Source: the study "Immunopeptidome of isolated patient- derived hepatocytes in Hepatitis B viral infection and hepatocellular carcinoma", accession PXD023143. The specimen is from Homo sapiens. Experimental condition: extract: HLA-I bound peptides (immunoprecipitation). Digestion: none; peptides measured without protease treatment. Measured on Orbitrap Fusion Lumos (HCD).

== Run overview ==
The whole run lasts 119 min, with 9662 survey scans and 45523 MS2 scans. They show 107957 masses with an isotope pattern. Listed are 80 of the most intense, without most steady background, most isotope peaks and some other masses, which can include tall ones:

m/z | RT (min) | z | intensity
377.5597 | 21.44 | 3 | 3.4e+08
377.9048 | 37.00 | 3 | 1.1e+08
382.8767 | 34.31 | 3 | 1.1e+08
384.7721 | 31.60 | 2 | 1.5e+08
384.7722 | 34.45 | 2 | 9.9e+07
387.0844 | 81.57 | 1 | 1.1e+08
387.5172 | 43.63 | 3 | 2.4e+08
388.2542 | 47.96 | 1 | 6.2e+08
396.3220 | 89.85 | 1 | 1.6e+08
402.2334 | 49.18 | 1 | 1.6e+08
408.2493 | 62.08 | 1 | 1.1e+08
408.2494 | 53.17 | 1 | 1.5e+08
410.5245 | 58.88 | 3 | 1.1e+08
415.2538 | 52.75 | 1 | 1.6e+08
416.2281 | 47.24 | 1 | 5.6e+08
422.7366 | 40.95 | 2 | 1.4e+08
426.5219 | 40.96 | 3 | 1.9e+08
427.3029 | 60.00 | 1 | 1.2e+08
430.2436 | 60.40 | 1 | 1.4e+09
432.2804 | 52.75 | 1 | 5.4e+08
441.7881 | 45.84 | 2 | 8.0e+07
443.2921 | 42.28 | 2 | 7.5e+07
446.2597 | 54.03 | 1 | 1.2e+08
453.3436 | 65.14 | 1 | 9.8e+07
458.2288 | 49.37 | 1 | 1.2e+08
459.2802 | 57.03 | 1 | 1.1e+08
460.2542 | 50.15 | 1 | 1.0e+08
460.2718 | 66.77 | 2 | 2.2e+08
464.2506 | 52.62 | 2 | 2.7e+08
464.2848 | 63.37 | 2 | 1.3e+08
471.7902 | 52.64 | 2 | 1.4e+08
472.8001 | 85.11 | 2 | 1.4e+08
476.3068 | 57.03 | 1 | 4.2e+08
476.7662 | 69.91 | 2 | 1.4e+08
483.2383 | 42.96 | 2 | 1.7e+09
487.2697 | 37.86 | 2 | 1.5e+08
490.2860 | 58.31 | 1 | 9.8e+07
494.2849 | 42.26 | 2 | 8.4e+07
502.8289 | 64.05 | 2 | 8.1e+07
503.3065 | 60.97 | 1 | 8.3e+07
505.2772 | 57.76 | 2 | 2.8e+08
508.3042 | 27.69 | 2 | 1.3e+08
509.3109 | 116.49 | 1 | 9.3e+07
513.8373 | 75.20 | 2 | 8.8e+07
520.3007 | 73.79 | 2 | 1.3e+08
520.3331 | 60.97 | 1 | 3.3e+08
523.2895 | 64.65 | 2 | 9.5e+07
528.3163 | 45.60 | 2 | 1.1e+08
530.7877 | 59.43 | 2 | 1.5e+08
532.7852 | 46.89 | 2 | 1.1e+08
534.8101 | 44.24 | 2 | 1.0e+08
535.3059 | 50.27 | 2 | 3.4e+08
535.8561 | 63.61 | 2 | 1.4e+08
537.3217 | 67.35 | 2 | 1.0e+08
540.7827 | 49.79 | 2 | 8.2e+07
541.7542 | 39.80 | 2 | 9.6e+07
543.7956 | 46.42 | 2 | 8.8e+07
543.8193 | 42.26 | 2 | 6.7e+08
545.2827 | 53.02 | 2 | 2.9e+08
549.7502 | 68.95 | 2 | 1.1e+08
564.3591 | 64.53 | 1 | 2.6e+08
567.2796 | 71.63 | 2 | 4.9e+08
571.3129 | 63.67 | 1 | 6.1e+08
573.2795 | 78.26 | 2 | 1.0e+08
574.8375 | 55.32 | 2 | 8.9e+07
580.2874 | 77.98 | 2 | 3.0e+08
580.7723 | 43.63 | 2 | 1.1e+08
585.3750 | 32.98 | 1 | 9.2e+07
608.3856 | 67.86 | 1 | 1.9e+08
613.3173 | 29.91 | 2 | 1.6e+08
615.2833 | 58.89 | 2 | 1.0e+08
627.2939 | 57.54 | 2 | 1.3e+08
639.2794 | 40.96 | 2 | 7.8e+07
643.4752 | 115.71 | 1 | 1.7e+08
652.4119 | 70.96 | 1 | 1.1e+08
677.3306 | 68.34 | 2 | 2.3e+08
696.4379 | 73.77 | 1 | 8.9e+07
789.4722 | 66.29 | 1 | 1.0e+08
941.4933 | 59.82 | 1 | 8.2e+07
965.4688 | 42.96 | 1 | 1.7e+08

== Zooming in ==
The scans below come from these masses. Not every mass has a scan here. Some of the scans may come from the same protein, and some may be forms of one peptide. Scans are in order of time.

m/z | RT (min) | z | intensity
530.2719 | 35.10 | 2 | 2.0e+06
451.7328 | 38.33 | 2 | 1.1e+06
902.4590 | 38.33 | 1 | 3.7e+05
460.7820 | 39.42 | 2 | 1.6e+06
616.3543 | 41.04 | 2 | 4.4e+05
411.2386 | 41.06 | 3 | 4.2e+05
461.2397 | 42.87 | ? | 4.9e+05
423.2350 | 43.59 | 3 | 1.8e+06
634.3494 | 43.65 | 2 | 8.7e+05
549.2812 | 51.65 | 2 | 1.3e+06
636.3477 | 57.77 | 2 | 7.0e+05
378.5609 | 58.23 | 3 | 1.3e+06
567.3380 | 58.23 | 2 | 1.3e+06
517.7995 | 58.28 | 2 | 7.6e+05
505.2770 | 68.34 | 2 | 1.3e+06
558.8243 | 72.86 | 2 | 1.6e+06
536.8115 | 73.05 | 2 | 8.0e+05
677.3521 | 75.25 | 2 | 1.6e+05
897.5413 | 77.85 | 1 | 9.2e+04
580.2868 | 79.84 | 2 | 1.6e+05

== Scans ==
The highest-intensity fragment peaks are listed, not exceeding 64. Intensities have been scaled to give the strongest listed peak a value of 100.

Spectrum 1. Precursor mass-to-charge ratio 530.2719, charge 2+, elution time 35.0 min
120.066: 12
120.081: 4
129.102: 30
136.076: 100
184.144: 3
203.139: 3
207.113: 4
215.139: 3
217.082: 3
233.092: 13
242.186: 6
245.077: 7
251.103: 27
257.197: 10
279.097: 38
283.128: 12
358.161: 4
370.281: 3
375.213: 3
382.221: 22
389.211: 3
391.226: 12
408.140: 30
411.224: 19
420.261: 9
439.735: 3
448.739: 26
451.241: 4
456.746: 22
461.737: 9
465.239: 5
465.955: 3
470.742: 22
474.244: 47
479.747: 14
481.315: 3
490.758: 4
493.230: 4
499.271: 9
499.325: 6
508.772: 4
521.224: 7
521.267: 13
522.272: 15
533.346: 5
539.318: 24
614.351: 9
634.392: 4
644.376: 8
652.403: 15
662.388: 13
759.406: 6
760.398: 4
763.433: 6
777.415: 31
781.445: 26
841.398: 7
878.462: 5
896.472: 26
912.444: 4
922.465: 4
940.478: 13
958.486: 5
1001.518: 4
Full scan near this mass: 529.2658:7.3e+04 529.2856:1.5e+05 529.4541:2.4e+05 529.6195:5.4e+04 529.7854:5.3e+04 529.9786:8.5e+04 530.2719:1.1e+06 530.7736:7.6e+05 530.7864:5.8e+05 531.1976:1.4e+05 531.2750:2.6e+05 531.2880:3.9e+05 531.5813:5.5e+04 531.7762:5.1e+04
Proposed peptide: YDEIKKYT
Est. probability: 99%
Ions assigned: 120.066 is y(1) | 136.076 is imm Y | 217.082 is internal-DE-CO | 242.186 is internal-IK | 245.077 is internal-DE | 251.103 is a(2) | 257.197 is internal-KK | 279.097 is b(2) | 283.128 is y(2) | 358.161 is internal-DEI | 370.281 is internal-IKK | 382.221 is y(6)-H2O^2+ | 389.211 is b(6)^2+ | 391.226 is y(6)^2+ | 408.140 is b(3) | 411.224 is y(3) | 420.261 is internal-KKY | 439.735 is y(7)-H2O^2+ | 448.739 is y(7)^2+ | 461.737 is b(7)-H2O^2+ | 470.742 is b(7)^2+ | 493.230 is a(4) | 499.325 is internal-EIKK | 521.224 is b(4) | 521.267 is prec-H2O^2+ | 533.346 is internal-IKKY | 539.318 is y(4) | 634.392 is y(5)-H2O | 652.403 is y(5) | 759.406 is b(6)-H2O | 763.433 is y(6)-H2O | 777.415 is b(6) | 781.445 is y(6) | 878.462 is y(7)-H2O | 896.472 is y(7) | 922.465 is b(7)-H2O | 940.478 is b(7)

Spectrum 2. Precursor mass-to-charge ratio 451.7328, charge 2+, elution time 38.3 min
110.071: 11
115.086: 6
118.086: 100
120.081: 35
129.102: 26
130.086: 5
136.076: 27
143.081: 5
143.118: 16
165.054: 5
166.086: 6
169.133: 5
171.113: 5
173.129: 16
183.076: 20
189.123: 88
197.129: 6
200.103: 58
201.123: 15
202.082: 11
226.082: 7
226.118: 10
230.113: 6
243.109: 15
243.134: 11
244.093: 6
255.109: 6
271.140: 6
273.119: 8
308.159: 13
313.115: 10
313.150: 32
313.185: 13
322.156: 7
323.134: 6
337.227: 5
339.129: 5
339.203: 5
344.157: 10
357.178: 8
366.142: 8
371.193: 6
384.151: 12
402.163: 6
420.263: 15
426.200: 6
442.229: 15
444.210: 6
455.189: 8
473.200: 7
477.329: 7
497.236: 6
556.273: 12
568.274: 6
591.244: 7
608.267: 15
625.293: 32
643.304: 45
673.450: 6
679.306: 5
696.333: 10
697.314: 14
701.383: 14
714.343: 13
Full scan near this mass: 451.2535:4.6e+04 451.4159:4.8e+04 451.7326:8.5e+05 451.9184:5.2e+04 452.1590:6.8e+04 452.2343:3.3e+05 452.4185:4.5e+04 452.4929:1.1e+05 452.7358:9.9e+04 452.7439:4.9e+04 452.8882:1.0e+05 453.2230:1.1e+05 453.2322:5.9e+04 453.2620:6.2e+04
Proposed peptide: AQIENSAAV
Est. probability: 99%
Ions assigned: 115.086 is internal-AA-CO | 118.086 is y(1) | 143.081 is internal-AA | 171.113 is y(2)-H2O | 183.076 is b(2)-NH3 | 189.123 is y(2) | 200.103 is b(2) | 202.082 is internal-NS | 226.082 is internal-EN-H2O | 230.113 is internal-SAA | 243.134 is internal-IE | 244.093 is internal-EN | 255.109 is internal-NSA-H2O | 273.119 is internal-NSA | 313.185 is b(3) | 344.157 is internal-NSAA | 357.178 is internal-IEN | 371.193 is internal-QIE | 402.163 is internal-ENSA | 442.229 is b(4) | 444.210 is y(5)-NH3 | 556.273 is b(5) | 625.293 is b(6)-H2O | 643.304 is b(6) | 696.333 is b(7)-H2O | 697.314 is b(7)-NH3 | 714.343 is b(7)

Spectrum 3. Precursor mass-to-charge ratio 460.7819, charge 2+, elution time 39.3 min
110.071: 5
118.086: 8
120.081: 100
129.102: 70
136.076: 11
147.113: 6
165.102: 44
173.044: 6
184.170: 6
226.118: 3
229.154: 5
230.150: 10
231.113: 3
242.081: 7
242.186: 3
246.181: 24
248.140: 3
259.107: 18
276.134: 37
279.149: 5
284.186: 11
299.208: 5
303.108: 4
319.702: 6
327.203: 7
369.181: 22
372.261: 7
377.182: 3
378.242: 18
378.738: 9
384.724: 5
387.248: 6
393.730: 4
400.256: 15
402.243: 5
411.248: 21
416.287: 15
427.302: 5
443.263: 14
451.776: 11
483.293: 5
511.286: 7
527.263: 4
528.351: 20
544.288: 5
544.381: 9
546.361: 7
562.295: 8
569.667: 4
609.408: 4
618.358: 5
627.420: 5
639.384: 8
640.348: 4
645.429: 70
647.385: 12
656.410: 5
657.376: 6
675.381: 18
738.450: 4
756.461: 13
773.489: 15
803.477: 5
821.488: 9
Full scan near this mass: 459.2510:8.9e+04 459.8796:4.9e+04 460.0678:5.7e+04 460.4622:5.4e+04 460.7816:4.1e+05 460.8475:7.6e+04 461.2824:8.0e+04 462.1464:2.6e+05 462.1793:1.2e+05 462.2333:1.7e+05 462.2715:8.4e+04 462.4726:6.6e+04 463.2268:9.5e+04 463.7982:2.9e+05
Proposed peptide: FQTKGIKV
Est. probability: 99%
Ions assigned: 118.086 is y(1) | 120.081 is imm F | 229.154 is y(2)-NH3 | 230.150 is internal-TK | 242.186 is internal-IK | 246.181 is y(2) | 248.140 is a(2) | 259.107 is b(2)-NH3 | 276.134 is b(2) | 299.208 is internal-KGI | 377.182 is b(3) | 378.242 is y(7)-H2O^2+ | 378.738 is y(7)-NH3^2+ | 387.248 is y(7)^2+ | 393.730 is b(7)-NH3^2+ | 400.256 is internal-TKGI | 402.243 is b(7)^2+ | 416.287 is y(4) | 427.302 is internal-KGIK | 451.776 is prec-H2O^2+ | 544.288 is b(5)-H2O | 544.381 is y(5) | 562.295 is b(5) | 627.420 is y(6)-H2O | 645.429 is y(6) | 647.385 is a(6) | 657.376 is b(6)-H2O | 675.381 is b(6) | 756.461 is y(7)-NH3 | 773.489 is y(7) | 803.477 is b(7)

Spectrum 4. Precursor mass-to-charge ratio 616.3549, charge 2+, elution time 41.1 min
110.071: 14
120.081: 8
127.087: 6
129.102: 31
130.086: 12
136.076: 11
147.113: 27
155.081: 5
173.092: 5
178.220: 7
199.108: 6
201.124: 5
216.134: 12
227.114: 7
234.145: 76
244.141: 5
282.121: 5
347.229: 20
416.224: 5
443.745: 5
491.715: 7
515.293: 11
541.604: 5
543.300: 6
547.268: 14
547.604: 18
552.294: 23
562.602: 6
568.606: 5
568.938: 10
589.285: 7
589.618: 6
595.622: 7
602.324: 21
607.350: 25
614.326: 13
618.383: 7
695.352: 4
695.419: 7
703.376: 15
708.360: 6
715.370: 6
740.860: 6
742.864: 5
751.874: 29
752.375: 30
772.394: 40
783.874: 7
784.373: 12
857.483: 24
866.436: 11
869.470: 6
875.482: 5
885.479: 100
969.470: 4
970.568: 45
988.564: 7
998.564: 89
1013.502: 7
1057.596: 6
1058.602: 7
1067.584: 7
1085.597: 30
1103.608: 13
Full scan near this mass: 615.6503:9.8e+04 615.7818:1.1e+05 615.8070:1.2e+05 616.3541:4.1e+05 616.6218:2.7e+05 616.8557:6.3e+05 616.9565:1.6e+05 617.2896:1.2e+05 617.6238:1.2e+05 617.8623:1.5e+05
Proposed peptide: SRLQETGLLSK
Est. probability: 99%
Ions assigned: 129.102 is y(1)-H2O | 130.086 is y(1)-NH3 | 147.113 is y(1) | 201.124 is internal-LS | 216.134 is y(2)-H2O | 227.114 is b(2)-NH3 | 234.145 is y(2) | 244.141 is b(2) | 347.229 is y(3) | 543.300 is b(10)^2+ | 607.350 is prec-H2O^2+ | 614.326 is b(5) | 618.383 is y(6) | 715.370 is b(6) | 772.394 is b(7) | 857.483 is a(8) | 875.482 is y(8) | 885.479 is b(8) | 970.568 is a(9) | 988.564 is y(9) | 998.564 is b(9) | 1057.596 is a(10) | 1058.602 is a(10) isotope | 1067.584 is b(10)-H2O | 1085.597 is b(10)

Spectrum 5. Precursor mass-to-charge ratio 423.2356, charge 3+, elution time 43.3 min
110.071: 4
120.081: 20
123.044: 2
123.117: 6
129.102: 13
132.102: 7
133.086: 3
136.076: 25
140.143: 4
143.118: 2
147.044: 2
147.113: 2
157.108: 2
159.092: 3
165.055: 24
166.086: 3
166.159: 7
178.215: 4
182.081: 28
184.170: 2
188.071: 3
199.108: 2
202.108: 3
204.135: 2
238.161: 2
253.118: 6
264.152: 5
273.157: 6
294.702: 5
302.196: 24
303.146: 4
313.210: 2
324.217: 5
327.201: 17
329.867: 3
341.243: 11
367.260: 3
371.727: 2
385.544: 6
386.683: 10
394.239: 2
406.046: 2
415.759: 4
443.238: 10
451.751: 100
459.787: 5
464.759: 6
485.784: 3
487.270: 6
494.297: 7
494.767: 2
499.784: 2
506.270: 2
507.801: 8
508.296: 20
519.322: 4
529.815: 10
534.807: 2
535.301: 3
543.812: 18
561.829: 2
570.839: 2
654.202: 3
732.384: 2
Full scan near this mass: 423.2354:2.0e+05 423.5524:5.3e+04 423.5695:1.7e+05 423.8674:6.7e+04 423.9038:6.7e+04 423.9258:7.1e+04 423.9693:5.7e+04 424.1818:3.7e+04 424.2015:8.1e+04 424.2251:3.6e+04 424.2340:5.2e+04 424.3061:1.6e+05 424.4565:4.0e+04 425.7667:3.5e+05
Proposed peptide: RRKQFADIAY
Est. probability: 99%
Ions assigned: 120.081 is imm F | 136.076 is imm Y | 157.108 is b(2)^2+ | 182.081 is y(1) | 253.118 is y(2) | 313.210 is b(2) | 394.239 is b(6)^2+ | 443.238 is b(7)-NH3^2+ | 451.751 is b(7)^2+ | 499.784 is b(8)-NH3^2+ | 508.296 is b(8)^2+ | 534.807 is b(9)-H2O^2+ | 535.301 is b(9)-NH3^2+ | 543.812 is b(9)^2+

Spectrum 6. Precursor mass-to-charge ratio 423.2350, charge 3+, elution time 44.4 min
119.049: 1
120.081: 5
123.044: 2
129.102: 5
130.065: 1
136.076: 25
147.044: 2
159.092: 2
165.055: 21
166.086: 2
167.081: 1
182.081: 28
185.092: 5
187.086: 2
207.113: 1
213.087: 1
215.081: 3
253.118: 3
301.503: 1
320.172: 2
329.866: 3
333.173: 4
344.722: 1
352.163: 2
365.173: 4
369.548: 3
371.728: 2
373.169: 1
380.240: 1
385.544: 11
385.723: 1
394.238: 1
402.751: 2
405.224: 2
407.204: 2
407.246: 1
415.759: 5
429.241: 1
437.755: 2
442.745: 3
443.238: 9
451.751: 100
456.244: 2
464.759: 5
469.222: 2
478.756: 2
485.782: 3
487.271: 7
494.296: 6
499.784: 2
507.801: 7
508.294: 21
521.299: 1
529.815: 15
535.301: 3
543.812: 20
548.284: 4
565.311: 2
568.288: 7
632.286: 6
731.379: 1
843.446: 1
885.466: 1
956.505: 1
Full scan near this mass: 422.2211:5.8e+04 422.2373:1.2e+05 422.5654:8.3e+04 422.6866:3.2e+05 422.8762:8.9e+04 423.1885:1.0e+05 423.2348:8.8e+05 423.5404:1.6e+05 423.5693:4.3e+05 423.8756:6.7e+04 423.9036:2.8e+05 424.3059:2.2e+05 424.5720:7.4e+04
Same precursor as scan 5. Shared peaks include that scan's b(6)^2+, b(7)^2+, b(8)^2+, b(9)^2+, y(1) and y(2).
Proposed peptide: RRKQFADIAY
Est. probability: 90%
Ions assigned: 120.081 is imm F | 136.076 is imm Y | 182.081 is y(1) | 253.118 is y(2) | 385.723 is b(6)-NH3^2+ | 394.238 is b(6)^2+ | 442.745 is b(7)-H2O^2+ | 443.238 is b(7)-NH3^2+ | 451.751 is b(7)^2+ | 499.784 is b(8)-NH3^2+ | 508.294 is b(8)^2+ | 535.301 is b(9)-NH3^2+ | 543.812 is b(9)^2+ | 885.466 is b(7)-NH3

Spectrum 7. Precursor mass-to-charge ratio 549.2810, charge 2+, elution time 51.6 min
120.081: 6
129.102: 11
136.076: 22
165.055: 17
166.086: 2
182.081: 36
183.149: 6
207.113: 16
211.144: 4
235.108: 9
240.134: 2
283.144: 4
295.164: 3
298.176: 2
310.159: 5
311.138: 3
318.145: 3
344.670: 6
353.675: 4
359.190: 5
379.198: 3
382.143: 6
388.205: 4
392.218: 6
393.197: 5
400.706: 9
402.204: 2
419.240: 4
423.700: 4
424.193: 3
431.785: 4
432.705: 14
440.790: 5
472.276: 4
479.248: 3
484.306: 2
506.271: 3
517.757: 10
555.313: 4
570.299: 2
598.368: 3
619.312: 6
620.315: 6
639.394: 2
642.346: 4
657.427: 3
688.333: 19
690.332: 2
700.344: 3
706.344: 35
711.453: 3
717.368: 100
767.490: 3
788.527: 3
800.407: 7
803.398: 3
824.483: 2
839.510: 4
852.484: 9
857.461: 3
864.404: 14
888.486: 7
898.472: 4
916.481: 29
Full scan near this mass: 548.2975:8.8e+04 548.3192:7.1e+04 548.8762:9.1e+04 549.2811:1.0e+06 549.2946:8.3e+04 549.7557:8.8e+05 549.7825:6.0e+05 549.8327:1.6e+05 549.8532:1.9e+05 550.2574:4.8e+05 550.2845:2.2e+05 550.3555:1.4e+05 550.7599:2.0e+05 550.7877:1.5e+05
Proposed peptide: KTEIM[+15.9949]SPLY
Est. probability: 99%
Ions assigned: 136.076 is imm Y | 182.081 is y(1) | 295.164 is y(2) | 298.176 is internal-SPL | 310.159 is b(5)^2+ | 344.670 is b(6)-H2O^2+ | 353.675 is b(6)^2+ | 359.190 is b(3) | 392.218 is y(3) | 393.197 is b(7)-H2O^2+ | 402.204 is b(7)^2+ | 472.276 is b(4) | 479.248 is y(4) | 555.313 is b(5)-CH4SO | 619.312 is b(5) | 642.346 is b(6)-CH4SO | 688.333 is b(6)-H2O | 706.344 is b(6) | 803.398 is b(7) | 852.484 is b(8)-CH4SO | 888.486 is a(8) | 898.472 is b(8)-H2O | 916.481 is b(8)

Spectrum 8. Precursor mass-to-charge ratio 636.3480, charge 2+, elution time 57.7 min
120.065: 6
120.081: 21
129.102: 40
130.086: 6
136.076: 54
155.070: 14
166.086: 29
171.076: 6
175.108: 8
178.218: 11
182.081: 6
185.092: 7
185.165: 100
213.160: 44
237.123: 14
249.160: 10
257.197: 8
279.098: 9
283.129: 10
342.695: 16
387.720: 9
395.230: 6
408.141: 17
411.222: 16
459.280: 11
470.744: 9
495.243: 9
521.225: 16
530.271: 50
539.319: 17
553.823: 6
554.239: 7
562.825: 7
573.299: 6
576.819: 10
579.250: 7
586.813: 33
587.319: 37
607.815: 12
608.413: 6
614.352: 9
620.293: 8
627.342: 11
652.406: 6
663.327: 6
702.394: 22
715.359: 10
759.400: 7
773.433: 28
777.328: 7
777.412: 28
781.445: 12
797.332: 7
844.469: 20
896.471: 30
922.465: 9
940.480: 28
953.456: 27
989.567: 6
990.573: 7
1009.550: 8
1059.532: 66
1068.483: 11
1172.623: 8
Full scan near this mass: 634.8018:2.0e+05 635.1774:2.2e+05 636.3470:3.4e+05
Against scan 1, this peptide measures about 212.15 Da heavier. Shared peaks include scan 1's y(1), y(2), y(3), y(4), y(5), y(6) and y(7). Shifted by that mass, divided by the ion's charge: that scan's b(3) to 620.293 (b(5) here), b(6) to 989.567 (b(8) here), b(7)^2+ to 576.819 (b(9)^2+ here).
Proposed peptide: VLYDEIKKYT
Est. probability: 99%
Ions assigned: 120.065 is y(1) | 136.076 is imm Y | 185.165 is a(2) | 213.160 is b(2) | 257.197 is internal-KK | 279.098 is internal-YD | 283.129 is y(2) | 408.141 is internal-YDE | 411.222 is y(3) | 521.225 is internal-LYDE | 530.271 is y(8)^2+ | 539.319 is y(4) | 576.819 is b(9)^2+ | 586.813 is y(9)^2+ | 587.319 is y(9)^2+ isotope | 620.293 is b(5) | 627.342 is prec-H2O^2+ | 652.406 is y(5) | 715.359 is b(6)-H2O | 781.445 is y(6) | 896.471 is y(7) | 989.567 is b(8) | 990.573 is b(8) isotope | 1059.532 is y(8) | 1172.623 is y(9)

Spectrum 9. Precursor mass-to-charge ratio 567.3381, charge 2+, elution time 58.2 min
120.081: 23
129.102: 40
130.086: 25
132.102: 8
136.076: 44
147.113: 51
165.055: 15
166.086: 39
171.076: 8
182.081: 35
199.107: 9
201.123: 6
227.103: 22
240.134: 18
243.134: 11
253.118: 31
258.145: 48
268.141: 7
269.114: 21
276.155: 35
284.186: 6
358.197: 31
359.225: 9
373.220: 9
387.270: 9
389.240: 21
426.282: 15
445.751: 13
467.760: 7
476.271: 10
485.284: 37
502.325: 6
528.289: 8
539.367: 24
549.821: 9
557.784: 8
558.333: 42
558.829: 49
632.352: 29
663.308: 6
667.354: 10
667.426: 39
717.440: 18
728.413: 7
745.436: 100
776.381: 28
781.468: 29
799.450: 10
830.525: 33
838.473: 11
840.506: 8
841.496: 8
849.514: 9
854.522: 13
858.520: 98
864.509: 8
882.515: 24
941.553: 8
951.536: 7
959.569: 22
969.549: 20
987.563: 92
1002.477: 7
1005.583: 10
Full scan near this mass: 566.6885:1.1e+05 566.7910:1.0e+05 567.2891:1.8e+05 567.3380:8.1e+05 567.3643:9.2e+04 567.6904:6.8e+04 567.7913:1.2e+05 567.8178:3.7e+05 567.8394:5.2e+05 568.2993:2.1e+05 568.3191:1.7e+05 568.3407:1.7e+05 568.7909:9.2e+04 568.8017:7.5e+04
Proposed peptide: QRLSFLLEK
Est. probability: 99%
Ions assigned: 120.081 is imm F | 129.102 is y(1)-H2O | 130.086 is y(1)-NH3 | 147.113 is y(1) | 201.123 is internal-LS | 243.134 is internal-LE | 258.145 is y(2)-H2O | 268.141 is b(2)-NH3 | 276.155 is y(2) | 373.220 is b(6)^2+ | 389.240 is y(3) | 485.284 is b(4) | 502.325 is y(4) | 558.333 is prec-H2O^2+ | 558.829 is prec-NH3^2+ | 632.352 is b(5) | 717.440 is a(6) | 728.413 is b(6)-NH3 | 745.436 is b(6) | 830.525 is a(7) | 840.506 is b(7)-H2O | 841.496 is b(7)-NH3 | 849.514 is y(7) | 858.520 is b(7) | 959.569 is a(8) | 969.549 is b(8)-H2O | 987.563 is b(8)

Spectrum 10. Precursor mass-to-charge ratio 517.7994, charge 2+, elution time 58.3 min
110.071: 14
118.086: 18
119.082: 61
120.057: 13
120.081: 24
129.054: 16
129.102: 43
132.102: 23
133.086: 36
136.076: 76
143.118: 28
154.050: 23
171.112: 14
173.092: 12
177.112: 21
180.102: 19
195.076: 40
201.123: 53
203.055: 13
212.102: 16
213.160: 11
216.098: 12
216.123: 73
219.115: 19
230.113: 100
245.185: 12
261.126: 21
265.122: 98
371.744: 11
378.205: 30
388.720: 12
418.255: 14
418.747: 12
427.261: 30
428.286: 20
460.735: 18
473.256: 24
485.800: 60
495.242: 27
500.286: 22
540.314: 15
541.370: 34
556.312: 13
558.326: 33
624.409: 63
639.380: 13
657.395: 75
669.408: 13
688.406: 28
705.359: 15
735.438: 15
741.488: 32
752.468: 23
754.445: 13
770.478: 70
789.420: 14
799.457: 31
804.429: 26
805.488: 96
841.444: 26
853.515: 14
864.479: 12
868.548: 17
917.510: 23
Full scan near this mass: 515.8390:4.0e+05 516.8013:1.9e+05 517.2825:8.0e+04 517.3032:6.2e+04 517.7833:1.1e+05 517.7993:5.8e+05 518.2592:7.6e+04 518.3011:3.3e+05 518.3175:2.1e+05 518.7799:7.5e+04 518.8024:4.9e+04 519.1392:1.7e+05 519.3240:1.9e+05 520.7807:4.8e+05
Proposed peptide: TQSKLVIM[+15.9949]V
Est. probability: 99%
Ions assigned: 118.086 is y(1) | 201.123 is y(2)-CH4SO | 212.102 is b(2)-H2O | 230.113 is b(2) | 265.122 is y(2) | 378.205 is y(3) | 428.286 is internal-SKLV | 485.800 is prec-CH4SO^2+ | 540.314 is b(5)-H2O | 558.326 is b(5) | 639.380 is b(6)-H2O | 657.395 is b(6) | 741.488 is y(7)-CH4SO | 752.468 is b(7)-H2O | 770.478 is b(7) | 805.488 is y(7) | 853.515 is b(8)-CH4SO | 917.510 is b(8)

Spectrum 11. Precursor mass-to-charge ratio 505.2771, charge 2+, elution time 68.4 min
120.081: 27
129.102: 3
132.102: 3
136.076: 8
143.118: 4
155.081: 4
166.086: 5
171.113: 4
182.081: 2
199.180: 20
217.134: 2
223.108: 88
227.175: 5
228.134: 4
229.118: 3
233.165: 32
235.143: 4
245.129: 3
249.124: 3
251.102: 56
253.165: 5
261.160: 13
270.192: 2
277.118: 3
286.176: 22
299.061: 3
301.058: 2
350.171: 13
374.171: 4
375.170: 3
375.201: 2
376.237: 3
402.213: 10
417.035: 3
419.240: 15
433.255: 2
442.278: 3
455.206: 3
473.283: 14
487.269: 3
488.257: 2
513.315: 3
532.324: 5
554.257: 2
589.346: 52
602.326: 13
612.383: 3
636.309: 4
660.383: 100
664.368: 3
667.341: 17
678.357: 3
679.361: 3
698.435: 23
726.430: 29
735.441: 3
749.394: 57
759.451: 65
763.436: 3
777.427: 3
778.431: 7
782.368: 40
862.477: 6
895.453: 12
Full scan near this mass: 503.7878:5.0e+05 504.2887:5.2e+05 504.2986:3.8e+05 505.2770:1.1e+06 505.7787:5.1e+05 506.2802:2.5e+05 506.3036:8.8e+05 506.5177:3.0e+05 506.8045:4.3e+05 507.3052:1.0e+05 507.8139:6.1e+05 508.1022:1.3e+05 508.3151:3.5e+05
Proposed peptide: SYVAGLPRF
Est. probability: 99%
Ions assigned: 120.081 is imm F | 136.076 is imm Y | 143.118 is internal-VA-CO | 166.086 is y(1) | 171.113 is internal-VA | 223.108 is a(2) | 228.134 is internal-VAG | 251.102 is b(2) | 350.171 is b(3) | 402.213 is y(3)-NH3 | 419.240 is y(3) | 532.324 is y(4) | 589.346 is y(5) | 660.383 is y(6) | 759.451 is y(7)

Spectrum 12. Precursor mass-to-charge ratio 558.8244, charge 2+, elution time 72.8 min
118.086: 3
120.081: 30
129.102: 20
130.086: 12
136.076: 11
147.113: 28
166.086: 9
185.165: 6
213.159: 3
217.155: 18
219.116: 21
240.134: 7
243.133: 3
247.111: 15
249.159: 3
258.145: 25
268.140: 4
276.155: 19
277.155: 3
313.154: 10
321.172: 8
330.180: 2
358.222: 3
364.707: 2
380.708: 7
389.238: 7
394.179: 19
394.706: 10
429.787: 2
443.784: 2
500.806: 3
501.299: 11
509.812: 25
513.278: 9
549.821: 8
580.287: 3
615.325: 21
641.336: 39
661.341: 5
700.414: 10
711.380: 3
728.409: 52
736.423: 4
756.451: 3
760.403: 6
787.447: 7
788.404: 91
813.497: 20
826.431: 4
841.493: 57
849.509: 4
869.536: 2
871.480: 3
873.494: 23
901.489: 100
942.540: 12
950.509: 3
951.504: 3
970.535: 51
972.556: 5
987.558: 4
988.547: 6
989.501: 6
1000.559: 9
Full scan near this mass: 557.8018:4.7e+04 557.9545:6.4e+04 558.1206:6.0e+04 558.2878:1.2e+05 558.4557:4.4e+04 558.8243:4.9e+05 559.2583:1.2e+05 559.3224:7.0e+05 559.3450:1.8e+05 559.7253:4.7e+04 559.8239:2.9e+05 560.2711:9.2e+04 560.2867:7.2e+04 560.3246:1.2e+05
Against scan 9, this peptide measures about 17.03 Da lighter. The peaks in common include that scan's y(1), y(2), y(3) and y(7). Shifted by that mass, divided by the ion's charge: scan 9's b(5) to 615.325, b(6) to 728.409, b(6)^2+ to 364.707, b(7) to 841.493, b(8) to 970.535.
Proposed peptide: [-17.0265]-QRLSFLLEK
Est. probability: 99%
Ions assigned: 120.081 is imm F | 129.102 is y(1)-H2O | 130.086 is y(1)-NH3 | 147.113 is y(1) | 258.145 is y(2)-H2O | 268.140 is b(2) | 276.155 is y(2) | 364.707 is b(6)^2+ | 389.238 is y(3) | 549.821 is prec-H2O^2+ | 615.325 is b(5) | 700.414 is a(6) | 711.380 is b(6)-NH3 | 728.409 is b(6) | 736.423 is y(6) | 813.497 is a(7) | 841.493 is b(7) | 849.509 is y(7) | 942.540 is a(8) | 970.535 is b(8)

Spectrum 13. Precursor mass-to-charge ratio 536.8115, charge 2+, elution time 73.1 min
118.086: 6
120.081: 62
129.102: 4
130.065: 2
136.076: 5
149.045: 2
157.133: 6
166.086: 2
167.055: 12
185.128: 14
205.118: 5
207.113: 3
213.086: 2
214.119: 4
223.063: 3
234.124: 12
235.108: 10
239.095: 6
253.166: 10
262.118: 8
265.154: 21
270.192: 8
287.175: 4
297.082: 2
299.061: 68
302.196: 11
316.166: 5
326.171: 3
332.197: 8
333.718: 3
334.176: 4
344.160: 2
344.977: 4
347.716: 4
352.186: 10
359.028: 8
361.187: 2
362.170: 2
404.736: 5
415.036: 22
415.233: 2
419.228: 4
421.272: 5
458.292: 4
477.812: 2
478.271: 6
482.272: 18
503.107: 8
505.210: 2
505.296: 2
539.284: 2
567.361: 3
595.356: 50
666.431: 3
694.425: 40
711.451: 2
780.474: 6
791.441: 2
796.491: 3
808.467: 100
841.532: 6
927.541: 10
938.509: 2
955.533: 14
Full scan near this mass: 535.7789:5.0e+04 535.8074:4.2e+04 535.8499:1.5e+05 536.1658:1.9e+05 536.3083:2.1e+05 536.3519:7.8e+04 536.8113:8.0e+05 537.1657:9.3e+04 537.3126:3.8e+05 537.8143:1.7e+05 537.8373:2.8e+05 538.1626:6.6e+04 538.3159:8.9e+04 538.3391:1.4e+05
Proposed peptide: IRPDIVNFV
Est. probability: 99%
Ions assigned: 118.086 is y(1) | 120.081 is imm F | 213.086 is internal-PD | 214.119 is internal-VN | 234.124 is internal-NF-CO | 253.166 is b(2)-NH3 | 262.118 is internal-NF | 265.154 is y(2) | 270.192 is b(2) | 326.171 is internal-PDI | 347.716 is b(6)^2+ | 361.187 is y(3)-H2O | 362.170 is y(3)-NH3 | 404.736 is b(7)^2+ | 478.271 is y(4) | 482.272 is b(4) | 539.284 is internal-PDIVN | 567.361 is a(5) | 595.356 is b(5) | 666.431 is a(6) | 694.425 is b(6) | 780.474 is a(7) | 791.441 is b(7)-NH3 | 808.467 is b(7) | 927.541 is a(8) | 938.509 is b(8)-NH3 | 955.533 is b(8)

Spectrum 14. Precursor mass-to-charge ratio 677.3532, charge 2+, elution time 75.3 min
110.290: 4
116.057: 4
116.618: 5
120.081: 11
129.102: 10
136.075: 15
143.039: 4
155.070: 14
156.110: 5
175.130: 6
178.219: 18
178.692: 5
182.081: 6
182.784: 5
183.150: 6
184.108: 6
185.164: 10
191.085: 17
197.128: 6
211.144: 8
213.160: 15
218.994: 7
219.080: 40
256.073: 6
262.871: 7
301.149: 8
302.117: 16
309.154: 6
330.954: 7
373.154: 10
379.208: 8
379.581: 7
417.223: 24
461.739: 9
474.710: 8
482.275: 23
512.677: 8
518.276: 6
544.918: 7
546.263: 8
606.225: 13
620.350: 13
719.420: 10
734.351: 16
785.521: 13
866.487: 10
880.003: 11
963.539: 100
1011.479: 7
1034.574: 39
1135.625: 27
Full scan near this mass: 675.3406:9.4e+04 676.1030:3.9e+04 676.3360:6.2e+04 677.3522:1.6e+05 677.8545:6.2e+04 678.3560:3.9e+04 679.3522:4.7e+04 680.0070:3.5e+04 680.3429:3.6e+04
Proposed peptide: M[+15.9949]ATAPFVQIGRF
Est. probability: 99%
Ions assigned: 120.081 is imm F | 191.085 is a(2) | 219.080 is b(2) | 302.117 is b(3)-H2O | 373.154 is b(4)-H2O | 379.208 is y(3) | 482.275 is y(8)^2+ | 620.350 is y(5) | 719.420 is y(6) | 734.351 is b(7) | 866.487 is y(7) | 963.539 is y(8) | 1034.574 is y(9) | 1135.625 is y(10)

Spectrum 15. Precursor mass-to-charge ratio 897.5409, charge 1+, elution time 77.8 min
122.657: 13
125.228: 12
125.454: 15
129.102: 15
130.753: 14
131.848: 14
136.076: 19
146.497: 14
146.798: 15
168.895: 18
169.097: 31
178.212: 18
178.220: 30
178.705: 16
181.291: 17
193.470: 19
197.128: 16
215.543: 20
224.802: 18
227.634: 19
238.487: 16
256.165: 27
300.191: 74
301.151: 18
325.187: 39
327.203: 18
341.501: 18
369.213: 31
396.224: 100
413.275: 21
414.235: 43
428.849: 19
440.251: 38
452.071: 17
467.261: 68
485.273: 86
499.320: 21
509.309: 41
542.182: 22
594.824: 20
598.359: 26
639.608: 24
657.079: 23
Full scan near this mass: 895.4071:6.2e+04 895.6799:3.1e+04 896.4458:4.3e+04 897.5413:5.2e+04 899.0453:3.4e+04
Proposed peptide: ALAASALPAL
Est. probability: 95%
Ions assigned: 256.165 is b(3) | 300.191 is y(3) | 301.151 is internal-AASA | 327.203 is b(4) | 369.213 is internal-SALP | 396.224 is b(5)-H2O | 413.275 is y(4) | 414.235 is b(5) | 467.261 is b(6)-H2O | 485.273 is b(6) | 598.359 is b(7)

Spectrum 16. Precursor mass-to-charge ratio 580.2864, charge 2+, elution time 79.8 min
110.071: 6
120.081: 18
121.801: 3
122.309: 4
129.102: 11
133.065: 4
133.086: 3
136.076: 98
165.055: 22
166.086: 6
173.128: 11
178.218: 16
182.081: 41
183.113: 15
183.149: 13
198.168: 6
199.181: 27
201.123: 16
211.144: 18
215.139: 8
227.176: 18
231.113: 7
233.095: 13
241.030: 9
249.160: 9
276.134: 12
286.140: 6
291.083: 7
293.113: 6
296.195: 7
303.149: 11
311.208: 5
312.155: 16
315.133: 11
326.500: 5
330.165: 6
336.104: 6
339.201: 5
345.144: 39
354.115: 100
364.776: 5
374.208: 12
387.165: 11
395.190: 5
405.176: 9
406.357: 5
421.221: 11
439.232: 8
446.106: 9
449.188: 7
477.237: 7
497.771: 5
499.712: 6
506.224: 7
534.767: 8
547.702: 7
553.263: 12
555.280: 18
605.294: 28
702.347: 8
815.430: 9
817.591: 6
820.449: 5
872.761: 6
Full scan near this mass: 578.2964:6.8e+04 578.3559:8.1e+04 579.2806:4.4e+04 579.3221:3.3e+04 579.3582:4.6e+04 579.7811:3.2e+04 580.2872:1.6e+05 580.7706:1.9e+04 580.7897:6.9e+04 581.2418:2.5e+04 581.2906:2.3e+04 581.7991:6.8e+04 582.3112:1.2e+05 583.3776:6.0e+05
Proposed peptide: VTEFQPLYY
Est. probability: 99%
Ions assigned: 120.081 is imm F | 136.076 is imm Y | 173.128 is a(2) | 182.081 is y(1) | 183.113 is b(2)-H2O | 201.123 is b(2) | 312.155 is b(3)-H2O | 330.165 is b(3) | 339.201 is internal-QPL | 345.144 is y(2) | 374.208 is internal-PLY | 387.165 is internal-EFQ-H2O | 405.176 is internal-EFQ | 477.237 is b(4) | 506.224 is internal-TEFQ | 555.280 is y(4) | 605.294 is b(5) | 702.347 is b(6) | 815.430 is b(7)

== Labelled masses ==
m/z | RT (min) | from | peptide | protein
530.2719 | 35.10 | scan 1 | YDEIKKYT | SLC25A5
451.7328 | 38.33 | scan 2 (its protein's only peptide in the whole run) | AQIENSAAV | GBP1 (or a close relative) (rests on one peptide)
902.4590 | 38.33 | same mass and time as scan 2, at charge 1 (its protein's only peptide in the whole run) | AQIENSAAV | GBP1 (or a close relative) (rests on one peptide)
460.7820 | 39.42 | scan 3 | FQTKGIKV | DDX24
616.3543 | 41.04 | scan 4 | SRLQETGLLSK | HDAC5
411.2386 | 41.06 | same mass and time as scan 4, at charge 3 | SRLQETGLLSK | HDAC5
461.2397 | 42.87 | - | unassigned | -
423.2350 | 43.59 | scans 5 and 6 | RRKQFADIAY | PAH
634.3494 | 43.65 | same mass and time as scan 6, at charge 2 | RRKQFADIAY | PAH
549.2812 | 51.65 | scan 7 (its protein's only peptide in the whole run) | KTEIM[+15.9949]SPLY | FTSJ3 (rests on one peptide)
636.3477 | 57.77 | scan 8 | VLYDEIKKYT | SLC25A5
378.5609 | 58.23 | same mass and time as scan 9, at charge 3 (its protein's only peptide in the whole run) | QRLSFLLEK | CCNI (rests on one peptide)
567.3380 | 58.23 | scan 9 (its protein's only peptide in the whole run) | QRLSFLLEK | CCNI (rests on one peptide)
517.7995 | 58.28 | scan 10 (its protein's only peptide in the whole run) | TQSKLVIM[+15.9949]V | CASS4 (rests on one peptide)
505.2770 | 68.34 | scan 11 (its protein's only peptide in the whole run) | SYVAGLPRF | KLHL36 (rests on one peptide)
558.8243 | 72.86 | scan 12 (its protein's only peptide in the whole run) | [-17.0265]-QRLSFLLEK | CCNI (rests on one peptide)
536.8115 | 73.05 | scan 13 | IRPDIVNFV | RPL4
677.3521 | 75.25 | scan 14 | M[+15.9949]ATAPFVQIGRF | TMEM43
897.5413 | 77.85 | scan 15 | ALAASALPAL | RPL4
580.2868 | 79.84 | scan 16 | VTEFQPLYY | PAH

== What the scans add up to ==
- Scans 1 and 8: 2 peptides of ADP/ATP translocase 2 (SLC25A5, P05141). These scans cover residues 289-298 of its 298 residues.
- Scans 5, 6 and 16: 2 peptides of Phenylalanine-4-hydroxylase (PAH, P00439). These scans cover residues 157-166 and 379-387 of its 452 residues.
- Scans 13 and 15: 2 peptides of Large ribosomal subunit protein uL4 (RPL4, P36578). These scans cover residues 32-40 and 127-136 of its 427 residues.